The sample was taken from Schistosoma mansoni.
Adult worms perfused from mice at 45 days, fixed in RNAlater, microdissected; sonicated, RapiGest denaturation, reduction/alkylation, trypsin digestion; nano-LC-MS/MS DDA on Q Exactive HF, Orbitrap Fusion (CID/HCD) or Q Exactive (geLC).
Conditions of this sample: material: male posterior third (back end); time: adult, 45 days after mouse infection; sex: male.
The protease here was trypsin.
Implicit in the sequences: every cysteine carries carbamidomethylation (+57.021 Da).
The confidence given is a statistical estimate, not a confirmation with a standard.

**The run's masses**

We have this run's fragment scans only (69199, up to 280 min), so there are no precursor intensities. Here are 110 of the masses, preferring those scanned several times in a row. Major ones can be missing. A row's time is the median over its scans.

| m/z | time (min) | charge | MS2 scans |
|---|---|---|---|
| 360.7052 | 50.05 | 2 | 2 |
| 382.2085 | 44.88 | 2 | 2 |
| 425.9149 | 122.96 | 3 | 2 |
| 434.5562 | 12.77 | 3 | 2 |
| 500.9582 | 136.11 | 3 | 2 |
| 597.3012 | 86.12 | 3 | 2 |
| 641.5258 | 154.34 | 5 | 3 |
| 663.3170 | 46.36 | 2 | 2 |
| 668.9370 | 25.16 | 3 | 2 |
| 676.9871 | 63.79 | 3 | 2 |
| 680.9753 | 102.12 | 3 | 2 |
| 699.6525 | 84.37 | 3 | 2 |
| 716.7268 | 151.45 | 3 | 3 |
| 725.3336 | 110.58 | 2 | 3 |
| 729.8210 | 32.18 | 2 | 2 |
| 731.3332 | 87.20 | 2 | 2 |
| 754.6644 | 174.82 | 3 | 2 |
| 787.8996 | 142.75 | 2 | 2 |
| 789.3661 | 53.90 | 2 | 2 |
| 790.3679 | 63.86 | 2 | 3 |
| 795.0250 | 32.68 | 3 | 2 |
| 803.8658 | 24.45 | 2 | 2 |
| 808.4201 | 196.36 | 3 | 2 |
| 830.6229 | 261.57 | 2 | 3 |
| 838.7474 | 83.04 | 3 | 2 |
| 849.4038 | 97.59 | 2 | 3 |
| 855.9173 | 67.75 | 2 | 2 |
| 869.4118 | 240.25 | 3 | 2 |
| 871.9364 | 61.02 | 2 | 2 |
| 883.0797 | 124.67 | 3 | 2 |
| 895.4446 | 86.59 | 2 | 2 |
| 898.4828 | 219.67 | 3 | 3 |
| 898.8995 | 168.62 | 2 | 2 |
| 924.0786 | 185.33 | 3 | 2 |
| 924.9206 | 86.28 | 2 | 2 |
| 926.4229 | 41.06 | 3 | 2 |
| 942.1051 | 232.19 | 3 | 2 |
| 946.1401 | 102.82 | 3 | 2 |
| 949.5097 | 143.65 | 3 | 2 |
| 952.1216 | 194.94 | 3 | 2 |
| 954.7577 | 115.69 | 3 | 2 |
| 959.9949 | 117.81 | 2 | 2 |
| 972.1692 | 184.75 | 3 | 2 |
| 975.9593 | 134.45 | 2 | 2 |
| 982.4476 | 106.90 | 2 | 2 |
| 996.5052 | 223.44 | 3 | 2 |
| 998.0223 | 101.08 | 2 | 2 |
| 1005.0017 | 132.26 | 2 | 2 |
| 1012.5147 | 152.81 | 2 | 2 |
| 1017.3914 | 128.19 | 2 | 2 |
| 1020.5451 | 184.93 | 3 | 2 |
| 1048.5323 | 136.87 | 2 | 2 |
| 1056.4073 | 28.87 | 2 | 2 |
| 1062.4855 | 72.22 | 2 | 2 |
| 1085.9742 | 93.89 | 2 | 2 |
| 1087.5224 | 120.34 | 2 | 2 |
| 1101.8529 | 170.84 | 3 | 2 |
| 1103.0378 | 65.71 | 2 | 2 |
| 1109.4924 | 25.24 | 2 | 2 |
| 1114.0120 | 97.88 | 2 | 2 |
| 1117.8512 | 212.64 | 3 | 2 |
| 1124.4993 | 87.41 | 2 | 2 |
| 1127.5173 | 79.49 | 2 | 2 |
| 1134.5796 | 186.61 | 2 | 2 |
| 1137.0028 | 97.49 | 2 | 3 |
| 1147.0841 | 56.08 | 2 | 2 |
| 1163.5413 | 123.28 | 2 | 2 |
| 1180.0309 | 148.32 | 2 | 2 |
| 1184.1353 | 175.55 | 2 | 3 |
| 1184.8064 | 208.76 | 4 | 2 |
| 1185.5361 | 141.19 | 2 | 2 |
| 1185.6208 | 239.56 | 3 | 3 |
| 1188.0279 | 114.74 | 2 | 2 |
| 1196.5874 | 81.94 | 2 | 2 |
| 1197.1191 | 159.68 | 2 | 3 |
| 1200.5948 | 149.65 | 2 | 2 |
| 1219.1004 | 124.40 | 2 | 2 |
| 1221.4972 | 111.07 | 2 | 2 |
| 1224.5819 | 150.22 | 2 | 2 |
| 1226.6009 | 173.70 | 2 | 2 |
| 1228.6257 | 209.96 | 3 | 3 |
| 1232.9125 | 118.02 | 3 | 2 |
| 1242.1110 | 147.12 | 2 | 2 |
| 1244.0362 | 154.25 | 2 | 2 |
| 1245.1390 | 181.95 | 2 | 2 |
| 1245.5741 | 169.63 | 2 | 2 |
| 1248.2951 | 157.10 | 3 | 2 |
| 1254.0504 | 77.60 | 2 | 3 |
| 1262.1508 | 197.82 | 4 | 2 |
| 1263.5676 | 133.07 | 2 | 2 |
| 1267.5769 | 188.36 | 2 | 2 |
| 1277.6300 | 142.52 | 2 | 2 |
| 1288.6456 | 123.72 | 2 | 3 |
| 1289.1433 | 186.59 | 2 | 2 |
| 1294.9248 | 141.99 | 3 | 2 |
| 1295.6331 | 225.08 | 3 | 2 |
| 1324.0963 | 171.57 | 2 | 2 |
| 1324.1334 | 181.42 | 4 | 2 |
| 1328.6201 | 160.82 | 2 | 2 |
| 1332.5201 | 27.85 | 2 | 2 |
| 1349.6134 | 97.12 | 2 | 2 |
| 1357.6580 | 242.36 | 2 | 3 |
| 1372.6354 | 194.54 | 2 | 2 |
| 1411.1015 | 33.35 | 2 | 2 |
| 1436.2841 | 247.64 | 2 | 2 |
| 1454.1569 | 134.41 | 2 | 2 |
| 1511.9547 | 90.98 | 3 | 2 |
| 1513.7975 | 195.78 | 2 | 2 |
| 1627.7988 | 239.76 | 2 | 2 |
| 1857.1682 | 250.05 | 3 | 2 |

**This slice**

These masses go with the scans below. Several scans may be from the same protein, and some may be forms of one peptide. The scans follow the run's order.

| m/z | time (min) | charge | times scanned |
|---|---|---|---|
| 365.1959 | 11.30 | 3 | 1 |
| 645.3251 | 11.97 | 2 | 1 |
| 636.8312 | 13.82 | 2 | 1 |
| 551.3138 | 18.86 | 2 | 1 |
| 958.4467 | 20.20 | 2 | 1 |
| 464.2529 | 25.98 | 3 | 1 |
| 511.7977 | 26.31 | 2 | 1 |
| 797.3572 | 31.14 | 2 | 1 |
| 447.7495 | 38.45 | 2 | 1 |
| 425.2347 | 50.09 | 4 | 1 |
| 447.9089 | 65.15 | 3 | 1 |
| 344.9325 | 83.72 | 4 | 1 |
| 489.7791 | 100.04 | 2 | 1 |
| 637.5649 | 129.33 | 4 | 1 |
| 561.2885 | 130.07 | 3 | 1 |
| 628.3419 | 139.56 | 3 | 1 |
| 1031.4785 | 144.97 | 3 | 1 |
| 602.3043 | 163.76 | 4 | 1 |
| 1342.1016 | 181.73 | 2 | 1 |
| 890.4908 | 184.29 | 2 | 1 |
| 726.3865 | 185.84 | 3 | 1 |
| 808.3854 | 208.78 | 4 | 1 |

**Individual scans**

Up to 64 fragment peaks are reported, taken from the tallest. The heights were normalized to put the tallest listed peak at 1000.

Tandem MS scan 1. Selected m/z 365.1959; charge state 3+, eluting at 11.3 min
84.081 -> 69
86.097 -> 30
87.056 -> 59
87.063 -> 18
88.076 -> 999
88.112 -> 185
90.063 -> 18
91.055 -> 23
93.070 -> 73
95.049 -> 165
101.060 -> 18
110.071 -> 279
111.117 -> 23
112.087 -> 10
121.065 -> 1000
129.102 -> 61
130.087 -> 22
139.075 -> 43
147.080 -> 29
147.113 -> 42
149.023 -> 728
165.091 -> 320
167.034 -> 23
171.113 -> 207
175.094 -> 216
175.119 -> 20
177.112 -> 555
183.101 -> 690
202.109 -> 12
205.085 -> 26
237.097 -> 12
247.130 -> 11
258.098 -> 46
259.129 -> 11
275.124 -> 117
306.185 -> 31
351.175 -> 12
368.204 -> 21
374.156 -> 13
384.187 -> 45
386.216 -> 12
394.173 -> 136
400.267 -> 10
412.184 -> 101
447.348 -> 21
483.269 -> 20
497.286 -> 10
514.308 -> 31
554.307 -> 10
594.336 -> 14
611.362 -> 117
Peak annotations:
m/z 147.113: y1 +K
m/z 400.267: y3 +RP
m/z 514.308: y4 +N
m/z 611.362: y5 +P
m/z 306.185: y5++
m/z 275.124: b2 +HH
m/z 412.184: b3 +H
m/z 129.102: y1-H2O
m/z 130.087: y1-NH3
m/z 497.286: y4-NH3
m/z 594.336: y5-NH3
m/z 394.173: b3-H2O
m/z 247.130: a2
m/z 384.187: a3
m/z 84.081: imm K-NH3
m/z 87.056: imm N
m/z 110.071: imm H
m/z 112.087: imm R-NH3
Suggested sequence: HHHAPNRPK - fairly high, 90%

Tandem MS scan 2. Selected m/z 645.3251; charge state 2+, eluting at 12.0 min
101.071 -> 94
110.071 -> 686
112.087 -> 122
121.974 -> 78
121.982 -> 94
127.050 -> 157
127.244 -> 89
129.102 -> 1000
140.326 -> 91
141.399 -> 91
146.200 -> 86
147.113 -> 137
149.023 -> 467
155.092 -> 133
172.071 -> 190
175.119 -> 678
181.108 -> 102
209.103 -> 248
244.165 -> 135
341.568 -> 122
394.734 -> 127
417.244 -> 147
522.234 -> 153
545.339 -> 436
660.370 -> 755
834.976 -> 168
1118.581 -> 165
Peak annotations:
m/z 175.119: y1 +R
m/z 417.244: y3 +LE
m/z 545.339: y4 +K
m/z 660.370: y5 +D
m/z 394.734: y6++ +K
m/z 1118.581: y9 +TDN
m/z 172.071: b2 +GN
m/z 112.087: imm R-NH3
Suggested sequence: GNTDNKDKLER - high, 99%

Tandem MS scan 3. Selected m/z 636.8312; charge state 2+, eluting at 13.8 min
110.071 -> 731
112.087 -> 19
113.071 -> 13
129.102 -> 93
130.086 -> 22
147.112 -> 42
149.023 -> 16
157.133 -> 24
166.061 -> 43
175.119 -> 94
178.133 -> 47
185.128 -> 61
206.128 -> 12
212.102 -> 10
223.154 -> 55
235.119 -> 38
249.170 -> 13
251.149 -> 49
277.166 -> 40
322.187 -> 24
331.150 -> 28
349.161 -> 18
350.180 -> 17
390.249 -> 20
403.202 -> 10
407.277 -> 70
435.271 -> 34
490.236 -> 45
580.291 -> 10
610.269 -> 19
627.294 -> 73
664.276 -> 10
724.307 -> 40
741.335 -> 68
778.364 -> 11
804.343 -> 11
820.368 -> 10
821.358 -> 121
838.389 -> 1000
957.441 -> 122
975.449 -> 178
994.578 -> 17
Peak annotations:
m/z 175.119: y1 +R
m/z 403.202: y3 +NN
m/z 490.236: y4 +S
m/z 627.294: y5 +H
m/z 741.335: y6 +N
m/z 838.389: y7 +P
m/z 975.449: y8 +H
m/z 580.291: y10++ +AI
m/z 185.128: b2 +LA
m/z 435.271: b4 +IH
m/z 610.269: y5-NH3
m/z 724.307: y6-NH3
m/z 821.358: y7-NH3
m/z 957.441: y8-H2O
m/z 157.133: a2
m/z 407.277: a4
m/z 212.102: internal PN
m/z 223.154: internal IH-CO
m/z 235.119: internal HP
m/z 251.149: internal IH
m/z 322.187: internal AIH
m/z 349.161: internal HPN
m/z 664.276: internal PNHSNN
m/z 110.071: imm H
m/z 112.087: imm R-NH3
Suggested sequence: LAIHPNHSNNR - high, 99%

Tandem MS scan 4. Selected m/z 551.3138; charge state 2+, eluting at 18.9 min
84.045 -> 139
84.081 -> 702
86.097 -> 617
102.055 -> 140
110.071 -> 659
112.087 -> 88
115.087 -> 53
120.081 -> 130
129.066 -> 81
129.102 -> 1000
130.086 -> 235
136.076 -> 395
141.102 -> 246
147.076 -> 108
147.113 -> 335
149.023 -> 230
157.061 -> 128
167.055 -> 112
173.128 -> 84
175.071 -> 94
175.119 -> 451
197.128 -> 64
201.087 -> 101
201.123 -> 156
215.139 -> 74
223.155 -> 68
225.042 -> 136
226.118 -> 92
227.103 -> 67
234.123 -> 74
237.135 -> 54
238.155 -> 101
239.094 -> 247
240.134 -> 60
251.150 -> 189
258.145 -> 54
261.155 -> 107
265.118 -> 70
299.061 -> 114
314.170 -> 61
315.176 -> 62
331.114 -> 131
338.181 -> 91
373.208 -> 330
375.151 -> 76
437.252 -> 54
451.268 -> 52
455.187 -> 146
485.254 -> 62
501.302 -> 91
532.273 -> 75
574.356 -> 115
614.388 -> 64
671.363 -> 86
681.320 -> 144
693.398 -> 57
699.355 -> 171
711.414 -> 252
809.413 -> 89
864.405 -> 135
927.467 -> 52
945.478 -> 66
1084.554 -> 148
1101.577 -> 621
Peak annotations:
m/z 147.113: y1 +K
m/z 373.208: y3 +PE
m/z 501.302: y4 +K
m/z 614.388: y5 +I
m/z 175.071: b2 +SS
m/z 375.151: b4 +AE
m/z 129.102: y1-H2O
m/z 130.086: y1-NH3
m/z 258.145: y2-H2O
m/z 157.061: b2-H2O
m/z 147.076: a2
m/z 314.170: internal AEI
m/z 84.045: imm E-H2O
m/z 84.081: imm K-NH3
m/z 86.097: imm L/I
m/z 102.055: imm E
Suggested sequence: SSAEIIKPEK - fairly high, 90%

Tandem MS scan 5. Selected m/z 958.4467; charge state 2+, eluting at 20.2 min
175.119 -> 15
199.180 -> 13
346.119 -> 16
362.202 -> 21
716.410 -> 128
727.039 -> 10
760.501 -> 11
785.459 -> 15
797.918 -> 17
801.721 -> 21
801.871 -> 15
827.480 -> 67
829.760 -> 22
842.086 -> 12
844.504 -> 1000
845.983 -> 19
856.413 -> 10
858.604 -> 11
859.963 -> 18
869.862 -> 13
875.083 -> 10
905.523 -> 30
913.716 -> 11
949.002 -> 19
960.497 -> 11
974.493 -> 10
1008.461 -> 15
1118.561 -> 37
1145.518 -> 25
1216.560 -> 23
Peak annotations:
m/z 362.202: y4
m/z 1008.461: y11
m/z 1145.518: y12 +H
m/z 1216.560: y13 +A
m/z 199.180: a2
Suggested sequence: LICNAQAHASSQSADGSAK - low, 60%

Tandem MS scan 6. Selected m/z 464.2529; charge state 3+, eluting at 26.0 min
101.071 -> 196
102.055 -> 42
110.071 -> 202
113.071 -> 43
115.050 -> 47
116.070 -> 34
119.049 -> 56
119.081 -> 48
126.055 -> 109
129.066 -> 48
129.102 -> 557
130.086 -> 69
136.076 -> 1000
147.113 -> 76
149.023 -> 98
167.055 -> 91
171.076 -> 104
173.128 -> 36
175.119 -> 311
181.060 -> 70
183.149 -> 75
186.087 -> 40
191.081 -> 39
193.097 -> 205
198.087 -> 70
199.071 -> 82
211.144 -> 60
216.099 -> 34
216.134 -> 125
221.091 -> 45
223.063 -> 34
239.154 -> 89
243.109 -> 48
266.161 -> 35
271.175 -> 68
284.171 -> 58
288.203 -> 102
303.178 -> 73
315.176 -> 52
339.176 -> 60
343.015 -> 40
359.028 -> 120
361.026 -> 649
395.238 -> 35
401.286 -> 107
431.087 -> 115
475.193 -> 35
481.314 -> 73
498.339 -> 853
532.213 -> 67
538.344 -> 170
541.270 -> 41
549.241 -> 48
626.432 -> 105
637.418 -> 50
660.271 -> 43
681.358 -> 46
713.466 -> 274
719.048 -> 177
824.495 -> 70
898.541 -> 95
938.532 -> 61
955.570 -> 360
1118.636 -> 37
Peak annotations:
m/z 175.119: y1 +R
m/z 288.203: y2 +L
m/z 401.286: y3 +I
m/z 498.339: y4 +P
m/z 626.432: y5 +K
m/z 713.466: y6 +S
m/z 898.541: y8 +GQ
m/z 955.570: y9 +G
m/z 1118.636: y10 +Y
m/z 216.099: b2 +QS
m/z 271.175: y2-NH3
m/z 481.314: y4-NH3
m/z 824.495: y7-NH3
m/z 938.532: y9-NH3
m/z 198.087: b2-H2O
m/z 199.071: b2-NH3
m/z 475.193: b5-H2O
m/z 532.213: b6-H2O
m/z 660.271: b7-H2O
m/z 101.071: a1
m/z 115.050: internal GG
m/z 183.149: internal PI-CO
m/z 186.087: internal GQ
m/z 193.097: internal GY-CO
m/z 211.144: internal PI
m/z 216.134: internal SK
m/z 221.091: internal GY
m/z 243.109: internal GGQ
m/z 136.076: imm Y
Suggested sequence: QSGYGGQSKPILR - high, 99%

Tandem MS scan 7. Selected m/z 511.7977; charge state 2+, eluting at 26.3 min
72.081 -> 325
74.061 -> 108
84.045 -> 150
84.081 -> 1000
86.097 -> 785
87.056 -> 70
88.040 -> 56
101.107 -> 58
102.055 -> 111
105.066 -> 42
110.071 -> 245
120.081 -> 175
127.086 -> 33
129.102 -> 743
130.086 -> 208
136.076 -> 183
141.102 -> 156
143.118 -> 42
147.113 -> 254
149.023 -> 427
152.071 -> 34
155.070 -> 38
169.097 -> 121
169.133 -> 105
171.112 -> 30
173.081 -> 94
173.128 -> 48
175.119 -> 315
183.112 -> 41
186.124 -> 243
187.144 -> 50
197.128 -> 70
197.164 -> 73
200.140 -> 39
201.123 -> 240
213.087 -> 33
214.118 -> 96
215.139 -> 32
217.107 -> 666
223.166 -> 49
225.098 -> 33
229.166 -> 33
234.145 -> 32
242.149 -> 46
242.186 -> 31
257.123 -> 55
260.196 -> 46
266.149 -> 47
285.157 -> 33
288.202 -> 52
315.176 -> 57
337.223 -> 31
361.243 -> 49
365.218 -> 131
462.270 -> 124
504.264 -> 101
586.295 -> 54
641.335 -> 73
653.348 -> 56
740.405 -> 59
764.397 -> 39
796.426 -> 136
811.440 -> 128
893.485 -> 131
Peak annotations:
m/z 147.113: y1 +K
m/z 260.196: y2 +L
m/z 361.243: y3 +T
m/z 653.348: y5 +YE
m/z 242.186: b2 +KL
m/z 129.102: y1-H2O
m/z 130.086: y1-NH3
m/z 101.107: a1
m/z 74.061: imm T
m/z 84.045: imm E-H2O
m/z 84.081: imm K-NH3
m/z 86.097: imm L/I
m/z 102.055: imm E
m/z 136.076: imm Y
Suggested sequence: KLQYETLK - high, 99%

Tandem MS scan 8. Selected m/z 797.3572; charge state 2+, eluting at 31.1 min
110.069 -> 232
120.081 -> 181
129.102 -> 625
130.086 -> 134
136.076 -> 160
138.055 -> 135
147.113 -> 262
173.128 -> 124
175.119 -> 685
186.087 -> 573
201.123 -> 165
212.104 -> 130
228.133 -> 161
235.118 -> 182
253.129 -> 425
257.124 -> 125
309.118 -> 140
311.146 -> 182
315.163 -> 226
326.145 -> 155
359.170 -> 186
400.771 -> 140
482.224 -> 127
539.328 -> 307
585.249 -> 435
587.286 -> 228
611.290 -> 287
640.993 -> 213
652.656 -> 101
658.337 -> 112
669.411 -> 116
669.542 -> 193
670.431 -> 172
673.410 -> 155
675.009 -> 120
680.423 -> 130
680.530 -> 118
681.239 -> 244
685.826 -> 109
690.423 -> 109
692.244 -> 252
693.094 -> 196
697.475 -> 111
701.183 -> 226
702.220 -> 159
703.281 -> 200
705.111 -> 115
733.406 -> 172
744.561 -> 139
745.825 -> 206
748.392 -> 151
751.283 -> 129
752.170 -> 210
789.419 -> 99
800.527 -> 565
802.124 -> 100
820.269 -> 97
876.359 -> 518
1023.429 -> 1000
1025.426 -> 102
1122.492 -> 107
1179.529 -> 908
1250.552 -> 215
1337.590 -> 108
Peak annotations:
m/z 175.119: y1 +R
m/z 587.286: y5
m/z 876.359: y7 +CE
m/z 1023.429: y8 +F
m/z 1122.492: y9 +V
m/z 1179.529: y10 +G
m/z 1250.552: y11 +A
m/z 1337.590: y12 +S
m/z 186.087: b2 +AN
m/z 257.124: b3 +A
m/z 326.145: b4-H2O
m/z 228.133: internal AGV
m/z 315.163: internal SAGV
m/z 110.069: imm H
m/z 120.081: imm F
Suggested sequence: ANASAGVFCETSSHR - high, 99%

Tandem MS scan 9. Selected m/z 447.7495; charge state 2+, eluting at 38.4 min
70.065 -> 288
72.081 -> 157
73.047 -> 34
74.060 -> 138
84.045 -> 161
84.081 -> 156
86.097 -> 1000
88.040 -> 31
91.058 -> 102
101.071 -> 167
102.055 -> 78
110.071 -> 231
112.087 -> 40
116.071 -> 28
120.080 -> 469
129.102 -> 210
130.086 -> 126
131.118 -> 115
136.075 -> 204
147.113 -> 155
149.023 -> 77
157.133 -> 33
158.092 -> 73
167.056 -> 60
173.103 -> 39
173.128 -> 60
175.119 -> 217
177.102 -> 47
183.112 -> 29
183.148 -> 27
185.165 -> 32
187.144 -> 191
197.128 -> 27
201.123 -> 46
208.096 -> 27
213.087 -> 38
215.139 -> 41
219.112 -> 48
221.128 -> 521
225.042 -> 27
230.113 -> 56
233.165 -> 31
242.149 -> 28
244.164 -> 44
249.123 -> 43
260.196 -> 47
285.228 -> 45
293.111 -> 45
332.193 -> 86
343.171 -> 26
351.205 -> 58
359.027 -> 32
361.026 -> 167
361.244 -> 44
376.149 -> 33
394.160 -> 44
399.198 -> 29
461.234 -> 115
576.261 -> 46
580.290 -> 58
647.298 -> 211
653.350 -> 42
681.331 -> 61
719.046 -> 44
Against scan 7, the neutral mass is about 128.10 Da lighter. Shared peaks include scan 7's y1, y2, y3 and y5.
Peak annotations:
m/z 147.113: y1 +K
m/z 260.196: y2 +L
m/z 361.244: y3 +T
m/z 653.350: y5 +YE
m/z 242.149: b2 +LQ
m/z 129.102: y1-H2O
m/z 130.086: y1-NH3
m/z 376.149: internal YET-H2O
m/z 394.160: internal YET
m/z 74.060: imm T
m/z 84.045: imm E-H2O
m/z 84.081: imm K-NH3
m/z 86.097: imm L/I
m/z 101.071: imm Q
m/z 102.055: imm E
m/z 136.075: imm Y
Suggested sequence: LQYETLK - fairly high, 95%

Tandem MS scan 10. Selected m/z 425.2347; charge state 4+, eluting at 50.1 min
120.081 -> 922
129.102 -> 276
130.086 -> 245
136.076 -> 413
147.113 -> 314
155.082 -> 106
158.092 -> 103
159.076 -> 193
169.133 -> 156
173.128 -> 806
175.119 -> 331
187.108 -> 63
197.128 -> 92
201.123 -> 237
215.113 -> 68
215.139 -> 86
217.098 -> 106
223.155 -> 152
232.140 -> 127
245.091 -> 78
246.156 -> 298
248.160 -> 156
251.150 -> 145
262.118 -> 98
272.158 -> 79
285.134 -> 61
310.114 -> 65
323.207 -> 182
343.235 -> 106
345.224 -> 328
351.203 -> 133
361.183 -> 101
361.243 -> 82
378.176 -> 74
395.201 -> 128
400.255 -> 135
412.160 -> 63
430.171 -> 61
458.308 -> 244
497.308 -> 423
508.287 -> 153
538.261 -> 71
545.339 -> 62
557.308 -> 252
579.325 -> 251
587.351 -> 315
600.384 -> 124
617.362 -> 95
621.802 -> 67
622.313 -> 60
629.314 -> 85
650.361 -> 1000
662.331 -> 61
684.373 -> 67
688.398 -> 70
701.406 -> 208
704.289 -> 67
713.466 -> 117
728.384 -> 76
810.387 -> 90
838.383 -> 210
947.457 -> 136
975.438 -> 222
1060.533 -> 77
Peak annotations:
m/z 147.113: y1 +K
m/z 343.235: y3 +PV
m/z 400.255: y4 +G
m/z 497.308: y5 +P
m/z 201.123: b2 +LS
m/z 272.158: b3 +A
m/z 129.102: y1-H2O
m/z 130.086: y1-NH3
m/z 173.128: a2
m/z 351.203: internal PGPV
m/z 412.160: internal HEY-H2O
m/z 430.171: internal HEY
m/z 136.076: imm Y
Suggested sequence: LSALHEYHHLPGPVK - fairly high, 90%

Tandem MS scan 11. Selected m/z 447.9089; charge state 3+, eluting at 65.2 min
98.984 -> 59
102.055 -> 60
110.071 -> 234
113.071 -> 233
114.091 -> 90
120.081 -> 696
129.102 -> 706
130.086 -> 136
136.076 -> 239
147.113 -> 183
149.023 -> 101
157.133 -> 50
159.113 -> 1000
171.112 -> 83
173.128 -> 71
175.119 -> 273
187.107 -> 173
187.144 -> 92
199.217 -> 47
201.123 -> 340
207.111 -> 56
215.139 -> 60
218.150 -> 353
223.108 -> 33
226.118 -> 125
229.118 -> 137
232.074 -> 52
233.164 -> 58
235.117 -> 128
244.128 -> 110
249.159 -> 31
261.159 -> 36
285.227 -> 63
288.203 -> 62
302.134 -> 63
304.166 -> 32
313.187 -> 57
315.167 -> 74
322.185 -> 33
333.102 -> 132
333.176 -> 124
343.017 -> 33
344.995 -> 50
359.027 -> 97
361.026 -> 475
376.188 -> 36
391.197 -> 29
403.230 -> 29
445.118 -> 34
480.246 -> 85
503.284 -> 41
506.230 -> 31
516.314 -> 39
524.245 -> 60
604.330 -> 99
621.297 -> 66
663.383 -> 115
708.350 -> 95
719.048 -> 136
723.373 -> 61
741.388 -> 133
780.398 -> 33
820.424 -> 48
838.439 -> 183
Peak annotations:
m/z 147.113: y1 +K
m/z 218.150: y2 +A
m/z 333.176: y3 +D
m/z 503.284: y5 +GL
m/z 604.330: y6 +T
m/z 741.388: y7 +H
m/z 838.439: y8 +P
m/z 171.112: b2 +IG
m/z 129.102: y1-H2O
m/z 130.086: y1-NH3
m/z 201.123: y2-NH3
m/z 315.167: y3-H2O
m/z 723.373: y7-H2O
m/z 820.424: y8-H2O
m/z 304.166: internal GVF
m/z 391.197: internal GVFS
m/z 621.297: internal PHTGLD
m/z 110.071: imm H
m/z 120.081: imm F
Suggested sequence: IGVFSPHTGLDAK - high, 99%

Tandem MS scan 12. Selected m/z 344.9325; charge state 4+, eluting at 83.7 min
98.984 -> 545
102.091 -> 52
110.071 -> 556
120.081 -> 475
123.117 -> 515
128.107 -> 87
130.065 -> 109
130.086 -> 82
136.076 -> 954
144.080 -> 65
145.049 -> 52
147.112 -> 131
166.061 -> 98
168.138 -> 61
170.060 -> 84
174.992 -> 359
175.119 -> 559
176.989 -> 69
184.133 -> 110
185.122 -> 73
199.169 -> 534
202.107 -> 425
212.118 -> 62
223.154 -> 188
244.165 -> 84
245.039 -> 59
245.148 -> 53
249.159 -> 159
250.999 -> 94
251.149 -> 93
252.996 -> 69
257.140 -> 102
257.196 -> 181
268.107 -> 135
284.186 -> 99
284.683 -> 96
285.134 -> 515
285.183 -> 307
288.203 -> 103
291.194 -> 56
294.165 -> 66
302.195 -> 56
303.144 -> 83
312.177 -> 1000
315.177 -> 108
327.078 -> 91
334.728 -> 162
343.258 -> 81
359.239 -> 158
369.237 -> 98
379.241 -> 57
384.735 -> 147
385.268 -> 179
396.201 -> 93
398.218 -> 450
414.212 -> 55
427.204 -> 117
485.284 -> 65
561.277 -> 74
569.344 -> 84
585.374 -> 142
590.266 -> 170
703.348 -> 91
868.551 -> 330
Peak annotations:
m/z 175.119: y1 +R
m/z 312.177: y2 +H
m/z 427.204: y3 +D
m/z 590.266: y4 +Y
m/z 703.348: y5 +I
m/z 398.218: b3 +LFH
m/z 294.165: y2-H2O
m/z 414.212: internal HIY
m/z 561.277: internal FHIY
m/z 110.071: imm H
m/z 120.081: imm F
m/z 136.076: imm Y
Suggested sequence: LFHIYIYDHR - high, 99%

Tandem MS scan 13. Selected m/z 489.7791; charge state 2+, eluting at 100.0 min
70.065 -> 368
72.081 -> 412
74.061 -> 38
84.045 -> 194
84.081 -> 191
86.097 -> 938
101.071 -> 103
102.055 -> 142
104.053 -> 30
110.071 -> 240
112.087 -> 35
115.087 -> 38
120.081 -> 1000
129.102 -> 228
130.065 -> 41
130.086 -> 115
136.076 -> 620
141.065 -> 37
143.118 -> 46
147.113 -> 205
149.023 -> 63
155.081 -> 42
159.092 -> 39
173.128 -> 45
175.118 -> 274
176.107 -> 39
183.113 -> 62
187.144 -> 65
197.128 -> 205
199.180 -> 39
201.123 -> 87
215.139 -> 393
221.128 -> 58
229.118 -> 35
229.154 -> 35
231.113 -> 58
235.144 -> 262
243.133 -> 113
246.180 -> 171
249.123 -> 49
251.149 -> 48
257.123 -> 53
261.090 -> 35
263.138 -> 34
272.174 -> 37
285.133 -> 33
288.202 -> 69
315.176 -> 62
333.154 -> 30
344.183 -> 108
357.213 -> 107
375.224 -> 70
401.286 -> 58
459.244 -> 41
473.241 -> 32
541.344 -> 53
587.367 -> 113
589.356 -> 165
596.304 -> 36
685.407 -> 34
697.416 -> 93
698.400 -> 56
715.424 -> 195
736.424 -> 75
Peak annotations:
m/z 147.113: y1 +K
m/z 246.180: y2 +V
m/z 375.224: y3 +E
m/z 589.356: y5 +TL
m/z 736.424: y6 +F
m/z 243.133: b2 +EL
m/z 129.102: y1-H2O
m/z 130.086: y1-NH3
m/z 229.154: y2-NH3
m/z 357.213: y3-H2O
m/z 473.241: b4-H2O
m/z 102.055: a1
m/z 215.139: a2
m/z 201.123: internal EV-CO
m/z 221.128: internal FT-CO
m/z 229.118: internal EV
m/z 231.113: internal FT-H2O
m/z 249.123: internal FT
m/z 344.183: internal TLE
m/z 72.081: imm V
m/z 74.061: imm T
m/z 84.045: imm E-H2O
m/z 84.081: imm K-NH3
m/z 86.097: imm L/I
m/z 120.081: imm F
Suggested sequence: ELFTLEVK - fairly high, 95%

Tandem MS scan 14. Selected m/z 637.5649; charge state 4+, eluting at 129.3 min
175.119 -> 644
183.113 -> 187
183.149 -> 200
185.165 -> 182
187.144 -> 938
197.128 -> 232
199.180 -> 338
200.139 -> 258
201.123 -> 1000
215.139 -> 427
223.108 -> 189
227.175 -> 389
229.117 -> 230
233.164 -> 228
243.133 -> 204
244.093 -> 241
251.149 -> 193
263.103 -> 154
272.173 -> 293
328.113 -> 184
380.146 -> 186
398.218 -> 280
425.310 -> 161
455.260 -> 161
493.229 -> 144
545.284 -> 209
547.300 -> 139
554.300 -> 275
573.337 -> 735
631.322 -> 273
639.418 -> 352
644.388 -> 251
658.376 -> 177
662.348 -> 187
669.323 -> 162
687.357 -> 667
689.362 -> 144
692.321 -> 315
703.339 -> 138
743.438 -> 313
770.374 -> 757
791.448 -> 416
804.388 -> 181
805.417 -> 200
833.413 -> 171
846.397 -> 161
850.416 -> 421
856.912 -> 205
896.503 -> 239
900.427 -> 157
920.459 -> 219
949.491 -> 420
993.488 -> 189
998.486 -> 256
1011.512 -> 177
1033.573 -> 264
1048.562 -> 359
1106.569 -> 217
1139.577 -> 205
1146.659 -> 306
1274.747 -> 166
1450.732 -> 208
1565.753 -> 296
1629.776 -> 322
Peak annotations:
m/z 187.144: y3++ +ILK
m/z 896.503: y7
m/z 1011.512: y8 +D
m/z 1139.577: y9 +Q
m/z 1629.776: y13
m/z 215.139: b2 +TL
m/z 1450.732: y12-CH4SO
m/z 1565.753: y13-CH4SO
m/z 197.128: b2-H2O
Suggested sequence: TLENISLFDEM[+15.9949]VQDHDRDILK - fairly high, 90%

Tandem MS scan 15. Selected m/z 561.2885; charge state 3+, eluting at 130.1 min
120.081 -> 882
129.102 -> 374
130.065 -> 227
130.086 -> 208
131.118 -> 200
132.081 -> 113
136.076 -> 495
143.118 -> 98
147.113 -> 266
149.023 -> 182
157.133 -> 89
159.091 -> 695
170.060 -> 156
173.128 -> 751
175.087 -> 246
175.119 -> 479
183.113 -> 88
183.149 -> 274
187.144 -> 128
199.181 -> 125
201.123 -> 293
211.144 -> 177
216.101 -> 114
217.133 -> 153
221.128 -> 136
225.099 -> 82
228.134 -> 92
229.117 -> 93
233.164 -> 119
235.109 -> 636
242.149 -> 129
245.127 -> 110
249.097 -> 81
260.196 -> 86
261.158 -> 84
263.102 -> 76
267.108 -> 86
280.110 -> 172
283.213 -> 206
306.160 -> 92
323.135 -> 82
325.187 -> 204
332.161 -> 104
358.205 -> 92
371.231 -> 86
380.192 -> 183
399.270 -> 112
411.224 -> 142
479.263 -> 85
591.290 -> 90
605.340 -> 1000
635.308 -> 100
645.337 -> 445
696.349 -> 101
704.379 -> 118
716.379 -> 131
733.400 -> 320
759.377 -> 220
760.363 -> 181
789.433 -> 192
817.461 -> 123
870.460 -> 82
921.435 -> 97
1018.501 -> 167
Peak annotations:
m/z 147.113: y1 +K
m/z 261.158: y2 +N
m/z 759.377: y6
m/z 380.192: y6++
m/z 242.149: b2 +QL
m/z 129.102: y1-H2O
m/z 130.086: y1-NH3
m/z 1018.501: y9-CH4SO
Suggested sequence: QLVKMHADHM[+15.9949]TINK - low, 50%

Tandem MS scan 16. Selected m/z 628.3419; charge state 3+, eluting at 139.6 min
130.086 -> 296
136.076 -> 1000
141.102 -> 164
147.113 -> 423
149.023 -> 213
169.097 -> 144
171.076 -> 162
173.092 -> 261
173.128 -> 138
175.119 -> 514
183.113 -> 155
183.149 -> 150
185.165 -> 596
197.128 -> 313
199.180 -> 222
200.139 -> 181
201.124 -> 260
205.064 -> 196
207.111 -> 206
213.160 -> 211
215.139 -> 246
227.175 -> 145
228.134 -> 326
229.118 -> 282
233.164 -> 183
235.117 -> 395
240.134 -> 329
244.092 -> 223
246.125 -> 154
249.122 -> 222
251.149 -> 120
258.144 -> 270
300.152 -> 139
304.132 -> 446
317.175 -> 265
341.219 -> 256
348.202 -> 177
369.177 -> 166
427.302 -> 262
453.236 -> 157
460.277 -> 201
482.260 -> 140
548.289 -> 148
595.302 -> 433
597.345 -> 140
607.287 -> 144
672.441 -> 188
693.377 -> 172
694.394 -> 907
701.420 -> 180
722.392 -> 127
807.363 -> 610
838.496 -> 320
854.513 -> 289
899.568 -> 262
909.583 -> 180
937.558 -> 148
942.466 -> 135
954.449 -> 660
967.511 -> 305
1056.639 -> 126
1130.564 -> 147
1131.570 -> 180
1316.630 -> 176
Peak annotations:
m/z 147.113: y1 +K
m/z 460.277: y4 +LAE
m/z 694.394: y6 +PH
m/z 967.511: y8 +CL
m/z 1130.564: y9 +Y
m/z 1316.630: y11 +DA
m/z 213.160: b2 +IV
m/z 341.219: b3 +Q
m/z 130.086: y1-NH3
m/z 258.144: y2-H2O
m/z 185.165: a2
m/z 348.202: internal LPH
m/z 136.076: imm Y
m/z 1131.570: y9 iso1
Suggested sequence: IVQLLDAYCLPHLAEK - high, 99%

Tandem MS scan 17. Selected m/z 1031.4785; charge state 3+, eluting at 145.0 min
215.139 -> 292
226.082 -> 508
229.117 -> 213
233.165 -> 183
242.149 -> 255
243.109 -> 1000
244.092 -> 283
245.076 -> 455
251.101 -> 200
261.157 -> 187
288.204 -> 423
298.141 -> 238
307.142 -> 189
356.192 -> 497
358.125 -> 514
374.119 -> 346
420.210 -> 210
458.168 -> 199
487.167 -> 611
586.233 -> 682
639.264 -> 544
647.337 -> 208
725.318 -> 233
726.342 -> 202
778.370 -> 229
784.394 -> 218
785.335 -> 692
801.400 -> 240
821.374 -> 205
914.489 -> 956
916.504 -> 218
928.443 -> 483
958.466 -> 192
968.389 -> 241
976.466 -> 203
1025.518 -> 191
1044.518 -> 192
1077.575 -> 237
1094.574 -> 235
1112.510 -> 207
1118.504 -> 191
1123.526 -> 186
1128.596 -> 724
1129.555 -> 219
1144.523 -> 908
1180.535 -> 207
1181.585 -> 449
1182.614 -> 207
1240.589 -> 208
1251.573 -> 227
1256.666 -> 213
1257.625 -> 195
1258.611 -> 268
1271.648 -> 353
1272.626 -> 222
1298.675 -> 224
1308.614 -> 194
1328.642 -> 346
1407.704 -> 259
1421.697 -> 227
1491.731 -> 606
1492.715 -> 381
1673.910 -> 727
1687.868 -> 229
Peak annotations:
m/z 420.210: y4
m/z 647.337: y6 +NL
m/z 784.394: y7 +H
m/z 928.443: y9 +GS
m/z 1144.523: y11 +TD
m/z 1328.642: y13 +AI
m/z 243.109: b2 +NQ
m/z 356.192: b3 +L
m/z 1240.589: y12-NH3
m/z 226.082: b2-NH3
Suggested sequence: NQLNWVLDYSSSDQNAITDGSHNLTN[+0.9840]GK - medium, 80%

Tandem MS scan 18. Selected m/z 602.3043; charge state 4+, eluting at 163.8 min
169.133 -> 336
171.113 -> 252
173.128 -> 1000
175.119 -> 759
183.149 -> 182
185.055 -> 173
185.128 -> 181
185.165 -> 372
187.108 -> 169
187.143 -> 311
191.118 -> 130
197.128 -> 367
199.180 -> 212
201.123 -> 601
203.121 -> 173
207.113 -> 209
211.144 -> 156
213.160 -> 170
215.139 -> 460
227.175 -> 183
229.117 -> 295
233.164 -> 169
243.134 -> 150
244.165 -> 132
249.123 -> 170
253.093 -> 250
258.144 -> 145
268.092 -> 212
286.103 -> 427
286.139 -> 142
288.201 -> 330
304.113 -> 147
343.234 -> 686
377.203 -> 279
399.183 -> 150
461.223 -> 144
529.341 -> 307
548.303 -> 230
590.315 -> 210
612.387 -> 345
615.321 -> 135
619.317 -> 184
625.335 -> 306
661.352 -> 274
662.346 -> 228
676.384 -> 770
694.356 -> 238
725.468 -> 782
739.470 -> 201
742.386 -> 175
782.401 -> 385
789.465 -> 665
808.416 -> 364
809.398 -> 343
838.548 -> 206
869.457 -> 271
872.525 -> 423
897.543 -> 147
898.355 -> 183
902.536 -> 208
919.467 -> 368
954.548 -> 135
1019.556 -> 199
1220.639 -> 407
Peak annotations: no ion series assigned
Suggested sequence: none found

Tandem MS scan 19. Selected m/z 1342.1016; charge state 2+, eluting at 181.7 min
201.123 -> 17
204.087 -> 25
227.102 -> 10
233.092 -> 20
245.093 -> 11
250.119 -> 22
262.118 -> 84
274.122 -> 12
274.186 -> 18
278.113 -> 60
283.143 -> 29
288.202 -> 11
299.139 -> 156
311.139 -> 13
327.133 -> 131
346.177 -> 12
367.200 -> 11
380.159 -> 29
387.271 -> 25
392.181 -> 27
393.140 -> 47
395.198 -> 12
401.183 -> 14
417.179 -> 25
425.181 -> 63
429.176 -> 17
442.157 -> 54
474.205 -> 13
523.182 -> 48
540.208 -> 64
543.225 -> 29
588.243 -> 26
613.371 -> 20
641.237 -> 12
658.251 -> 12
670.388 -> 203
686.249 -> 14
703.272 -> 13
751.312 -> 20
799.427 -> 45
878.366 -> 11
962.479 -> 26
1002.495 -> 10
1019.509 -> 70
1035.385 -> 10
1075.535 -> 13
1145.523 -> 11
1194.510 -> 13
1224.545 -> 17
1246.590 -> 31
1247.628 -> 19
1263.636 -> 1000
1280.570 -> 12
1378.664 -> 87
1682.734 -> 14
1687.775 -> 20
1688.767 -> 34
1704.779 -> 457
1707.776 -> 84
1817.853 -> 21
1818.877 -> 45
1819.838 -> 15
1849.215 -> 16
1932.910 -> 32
Peak annotations:
m/z 274.186: y2 +VR
m/z 387.271: y3 +I
m/z 613.371: y5 +PE
m/z 670.388: y6 +G
m/z 799.427: y7 +E
m/z 962.479: y8 +Y
m/z 1019.509: y9 +G
m/z 1263.636: y11 +PF
m/z 1378.664: y12 +D
m/z 1704.779: y15 +PND
m/z 1817.853: y16 +I
m/z 1932.910: y17 +D
m/z 327.133: b2 +YY
m/z 474.205: b3 +F
m/z 588.243: b4 +N
m/z 751.312: b5 +Y
m/z 1002.495: y9-NH3
m/z 1246.590: y11-NH3
m/z 1687.775: y15-NH3
m/z 299.139: a2
m/z 227.102: internal PE
m/z 250.119: internal NY-CO
m/z 262.118: internal FN
m/z 278.113: internal NY
m/z 283.143: internal YF-CO
m/z 311.139: internal YF
m/z 392.181: internal YDI
m/z 393.140: internal NYD
m/z 417.179: internal DPFG
m/z 425.181: internal YFN
m/z 442.157: internal PNDD
m/z 540.208: internal FNYD
m/z 1688.767: y15-NH3 iso1
Suggested sequence: YYFNYDIPNDDPFGYEGPEIVR - high, 99%

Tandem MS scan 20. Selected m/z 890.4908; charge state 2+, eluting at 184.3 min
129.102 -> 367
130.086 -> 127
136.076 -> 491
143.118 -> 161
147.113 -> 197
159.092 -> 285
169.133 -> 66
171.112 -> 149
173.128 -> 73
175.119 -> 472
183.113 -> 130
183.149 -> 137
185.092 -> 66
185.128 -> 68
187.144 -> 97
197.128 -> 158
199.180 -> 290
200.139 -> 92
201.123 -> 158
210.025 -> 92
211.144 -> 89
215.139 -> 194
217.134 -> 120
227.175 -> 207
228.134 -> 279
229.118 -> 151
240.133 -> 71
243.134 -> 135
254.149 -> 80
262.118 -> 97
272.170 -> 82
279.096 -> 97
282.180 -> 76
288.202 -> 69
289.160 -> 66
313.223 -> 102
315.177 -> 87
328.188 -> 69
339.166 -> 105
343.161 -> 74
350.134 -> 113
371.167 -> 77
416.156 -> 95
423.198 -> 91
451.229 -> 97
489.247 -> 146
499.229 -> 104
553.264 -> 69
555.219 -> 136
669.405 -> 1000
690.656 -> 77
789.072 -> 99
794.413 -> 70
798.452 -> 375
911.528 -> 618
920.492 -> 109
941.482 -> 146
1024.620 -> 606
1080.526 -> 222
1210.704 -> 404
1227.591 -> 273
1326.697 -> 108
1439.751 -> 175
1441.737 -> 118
Peak annotations:
m/z 175.119: y1 +R
m/z 289.160: y2 +N
m/z 669.405: y6
m/z 798.452: y7 +E
m/z 911.528: y8 +L
m/z 1024.620: y9 +L
m/z 1210.704: y10 +W
m/z 1439.751: y12 +ND
m/z 171.112: b2 +LG
m/z 228.134: b3 +G
m/z 553.264: b6-NH3
m/z 143.118: a2
m/z 200.139: a3
m/z 183.149: internal PL-CO
m/z 185.128: internal LA
m/z 199.180: internal LL-CO
m/z 211.144: internal PL
m/z 215.139: internal LE-CO
m/z 227.175: internal LL
m/z 243.134: internal LE
m/z 282.180: internal PLA
m/z 343.161: internal IND
m/z 416.156: internal NDW
m/z 159.092: imm W
Suggested sequence: LGGINDWLLEPLAVNR - high, 99%

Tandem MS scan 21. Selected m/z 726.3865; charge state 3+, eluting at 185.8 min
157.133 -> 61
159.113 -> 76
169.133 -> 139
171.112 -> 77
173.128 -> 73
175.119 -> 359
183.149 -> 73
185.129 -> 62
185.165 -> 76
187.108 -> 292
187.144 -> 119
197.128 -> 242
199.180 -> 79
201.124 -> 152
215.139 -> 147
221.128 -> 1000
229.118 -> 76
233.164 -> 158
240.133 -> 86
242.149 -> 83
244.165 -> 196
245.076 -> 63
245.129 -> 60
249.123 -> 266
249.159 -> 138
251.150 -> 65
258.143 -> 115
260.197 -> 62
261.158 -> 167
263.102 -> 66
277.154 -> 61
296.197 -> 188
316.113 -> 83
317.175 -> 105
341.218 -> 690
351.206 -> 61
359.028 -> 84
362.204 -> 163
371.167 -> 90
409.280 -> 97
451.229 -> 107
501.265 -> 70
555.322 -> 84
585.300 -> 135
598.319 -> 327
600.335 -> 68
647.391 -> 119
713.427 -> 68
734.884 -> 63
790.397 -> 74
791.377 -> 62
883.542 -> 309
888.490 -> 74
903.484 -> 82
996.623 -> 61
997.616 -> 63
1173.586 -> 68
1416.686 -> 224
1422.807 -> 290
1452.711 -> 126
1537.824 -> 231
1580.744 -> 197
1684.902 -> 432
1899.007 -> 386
Peak annotations:
m/z 362.204: y3 +SQK
m/z 790.397: y7
m/z 903.484: y8 +L
m/z 261.158: b2 +IF
m/z 258.143: y2-NH3
m/z 1899.007: y17-H2O
m/z 233.164: a2
Suggested sequence: IFITNDLTEQVLDEAISQK - low, 60%

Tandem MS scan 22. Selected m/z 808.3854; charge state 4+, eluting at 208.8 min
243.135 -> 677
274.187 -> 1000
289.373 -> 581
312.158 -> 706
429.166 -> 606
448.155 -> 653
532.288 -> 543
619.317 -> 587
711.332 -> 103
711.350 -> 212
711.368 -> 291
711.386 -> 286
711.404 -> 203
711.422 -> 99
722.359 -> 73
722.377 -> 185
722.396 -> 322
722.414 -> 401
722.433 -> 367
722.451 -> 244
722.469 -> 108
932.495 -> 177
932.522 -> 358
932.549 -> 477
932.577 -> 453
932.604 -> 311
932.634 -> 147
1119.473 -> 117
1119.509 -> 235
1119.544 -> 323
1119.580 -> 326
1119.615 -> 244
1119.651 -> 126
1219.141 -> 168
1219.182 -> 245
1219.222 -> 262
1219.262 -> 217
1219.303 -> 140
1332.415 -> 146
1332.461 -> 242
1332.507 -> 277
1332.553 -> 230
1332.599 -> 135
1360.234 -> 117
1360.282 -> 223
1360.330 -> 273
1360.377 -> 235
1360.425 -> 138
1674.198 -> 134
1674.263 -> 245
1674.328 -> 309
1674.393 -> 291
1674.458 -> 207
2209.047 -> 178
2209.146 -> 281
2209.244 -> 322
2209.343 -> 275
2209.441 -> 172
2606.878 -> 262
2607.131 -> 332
Peak annotations: no ion series assigned
Suggested sequence: no reliable match

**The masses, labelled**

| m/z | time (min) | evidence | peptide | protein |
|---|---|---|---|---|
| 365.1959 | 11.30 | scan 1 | HHHAPNRPK | Nucleosome assembly protein (A0A5K4F8R8) |
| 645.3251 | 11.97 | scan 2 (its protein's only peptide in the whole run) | GNTDNKDKLER | Phosphate transporter (A0A5K4F443) (rests on one peptide) |
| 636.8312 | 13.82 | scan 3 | LAIHPNHSNNR | Cytochrome b561 domain-containing protein (A0A3Q0KBI4) |
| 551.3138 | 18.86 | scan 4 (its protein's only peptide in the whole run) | SSAEIIKPEK | Laminin beta chain-related (A0A5K4ERY9) (rests on one peptide) |
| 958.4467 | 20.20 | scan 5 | LICNAQAHASSQSADGSAK (uncertain) | Miff domain-containing protein (A0A5K4F3G8), if the peptide is right |
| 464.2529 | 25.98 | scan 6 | QSGYGGQSKPILR | 60S ribosomal protein L44 (G4VMB5) |
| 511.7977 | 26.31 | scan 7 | KLQYETLK | Nucleosome assembly protein (A0A5K4F8R8) |
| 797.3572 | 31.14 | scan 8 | ANASAGVFCETSSHR | Miff domain-containing protein (A0A5K4F3G8) |
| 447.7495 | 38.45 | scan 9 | LQYETLK | Nucleosome assembly protein (A0A5K4F8R8) |
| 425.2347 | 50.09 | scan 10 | LSALHEYHHLPGPVK | Nucleosome assembly protein (A0A5K4F8R8) |
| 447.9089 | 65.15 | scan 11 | IGVFSPHTGLDAK | NIF3-like protein 1 (G4LY02) |
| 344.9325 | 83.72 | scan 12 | LFHIYIYDHR | Cytochrome b561 domain-containing protein (A0A3Q0KBI4) |
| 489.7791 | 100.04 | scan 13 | ELFTLEVK | Nucleosome assembly protein (A0A5K4F8R8) |
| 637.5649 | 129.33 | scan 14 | TLENISLFDEM[+15.9949]VQDHDRDILK | Nucleosome assembly protein (A0A5K4F8R8) |
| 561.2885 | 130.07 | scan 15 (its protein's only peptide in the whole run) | QLVKMHADHM[+15.9949]TINK (uncertain) | G_PROTEIN_RECEP_F1_2 domain-containing protein (A0A5K4F4L1), if the peptide is right (rests on one peptide) |
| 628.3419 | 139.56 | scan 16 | IVQLLDAYCLPHLAEK | NIF3-like protein 1 (G4LY02) |
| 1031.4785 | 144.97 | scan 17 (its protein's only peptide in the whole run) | NQLNWVLDYSSSDQNAITDGSHNLTN[+0.9840]GK (uncertain) | Phosphate transporter (A0A5K4F443), if the peptide is right (rests on one peptide) |
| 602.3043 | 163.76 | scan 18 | unknown | - |
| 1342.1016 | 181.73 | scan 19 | YYFNYDIPNDDPFGYEGPEIVR | Nucleosome assembly protein (A0A5K4F8R8) |
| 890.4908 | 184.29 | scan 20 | LGGINDWLLEPLAVNR | NIF3-like protein 1 (G4LY02) |
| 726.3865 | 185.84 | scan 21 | IFITNDLTEQVLDEAISQK (uncertain) | NIF3-like protein 1 (G4LY02), if the peptide is right |
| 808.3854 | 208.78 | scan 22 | unknown | - |

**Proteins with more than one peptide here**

- Scans 1, 7, 9, 10, 13, 14 and 19: 7 peptides of Nucleosome assembly protein (A0A5K4F8R8). These scans cover residues 30-44, 52-59, 67-74, 148-168, 206-227 and 364-372 of its 386 residues.
- Scans 3 and 12: 2 peptides of Cytochrome b561 domain-containing protein (A0A3Q0KBI4). These scans cover residues 5-15 and 50-59 of its 296 residues.
- Scans 11, 16 and 20: 3 peptides of NIF3-like protein 1 (G4LY02). These scans cover residues 6-21 and 94-122 of its 347 residues. Scan 21 may belong here too.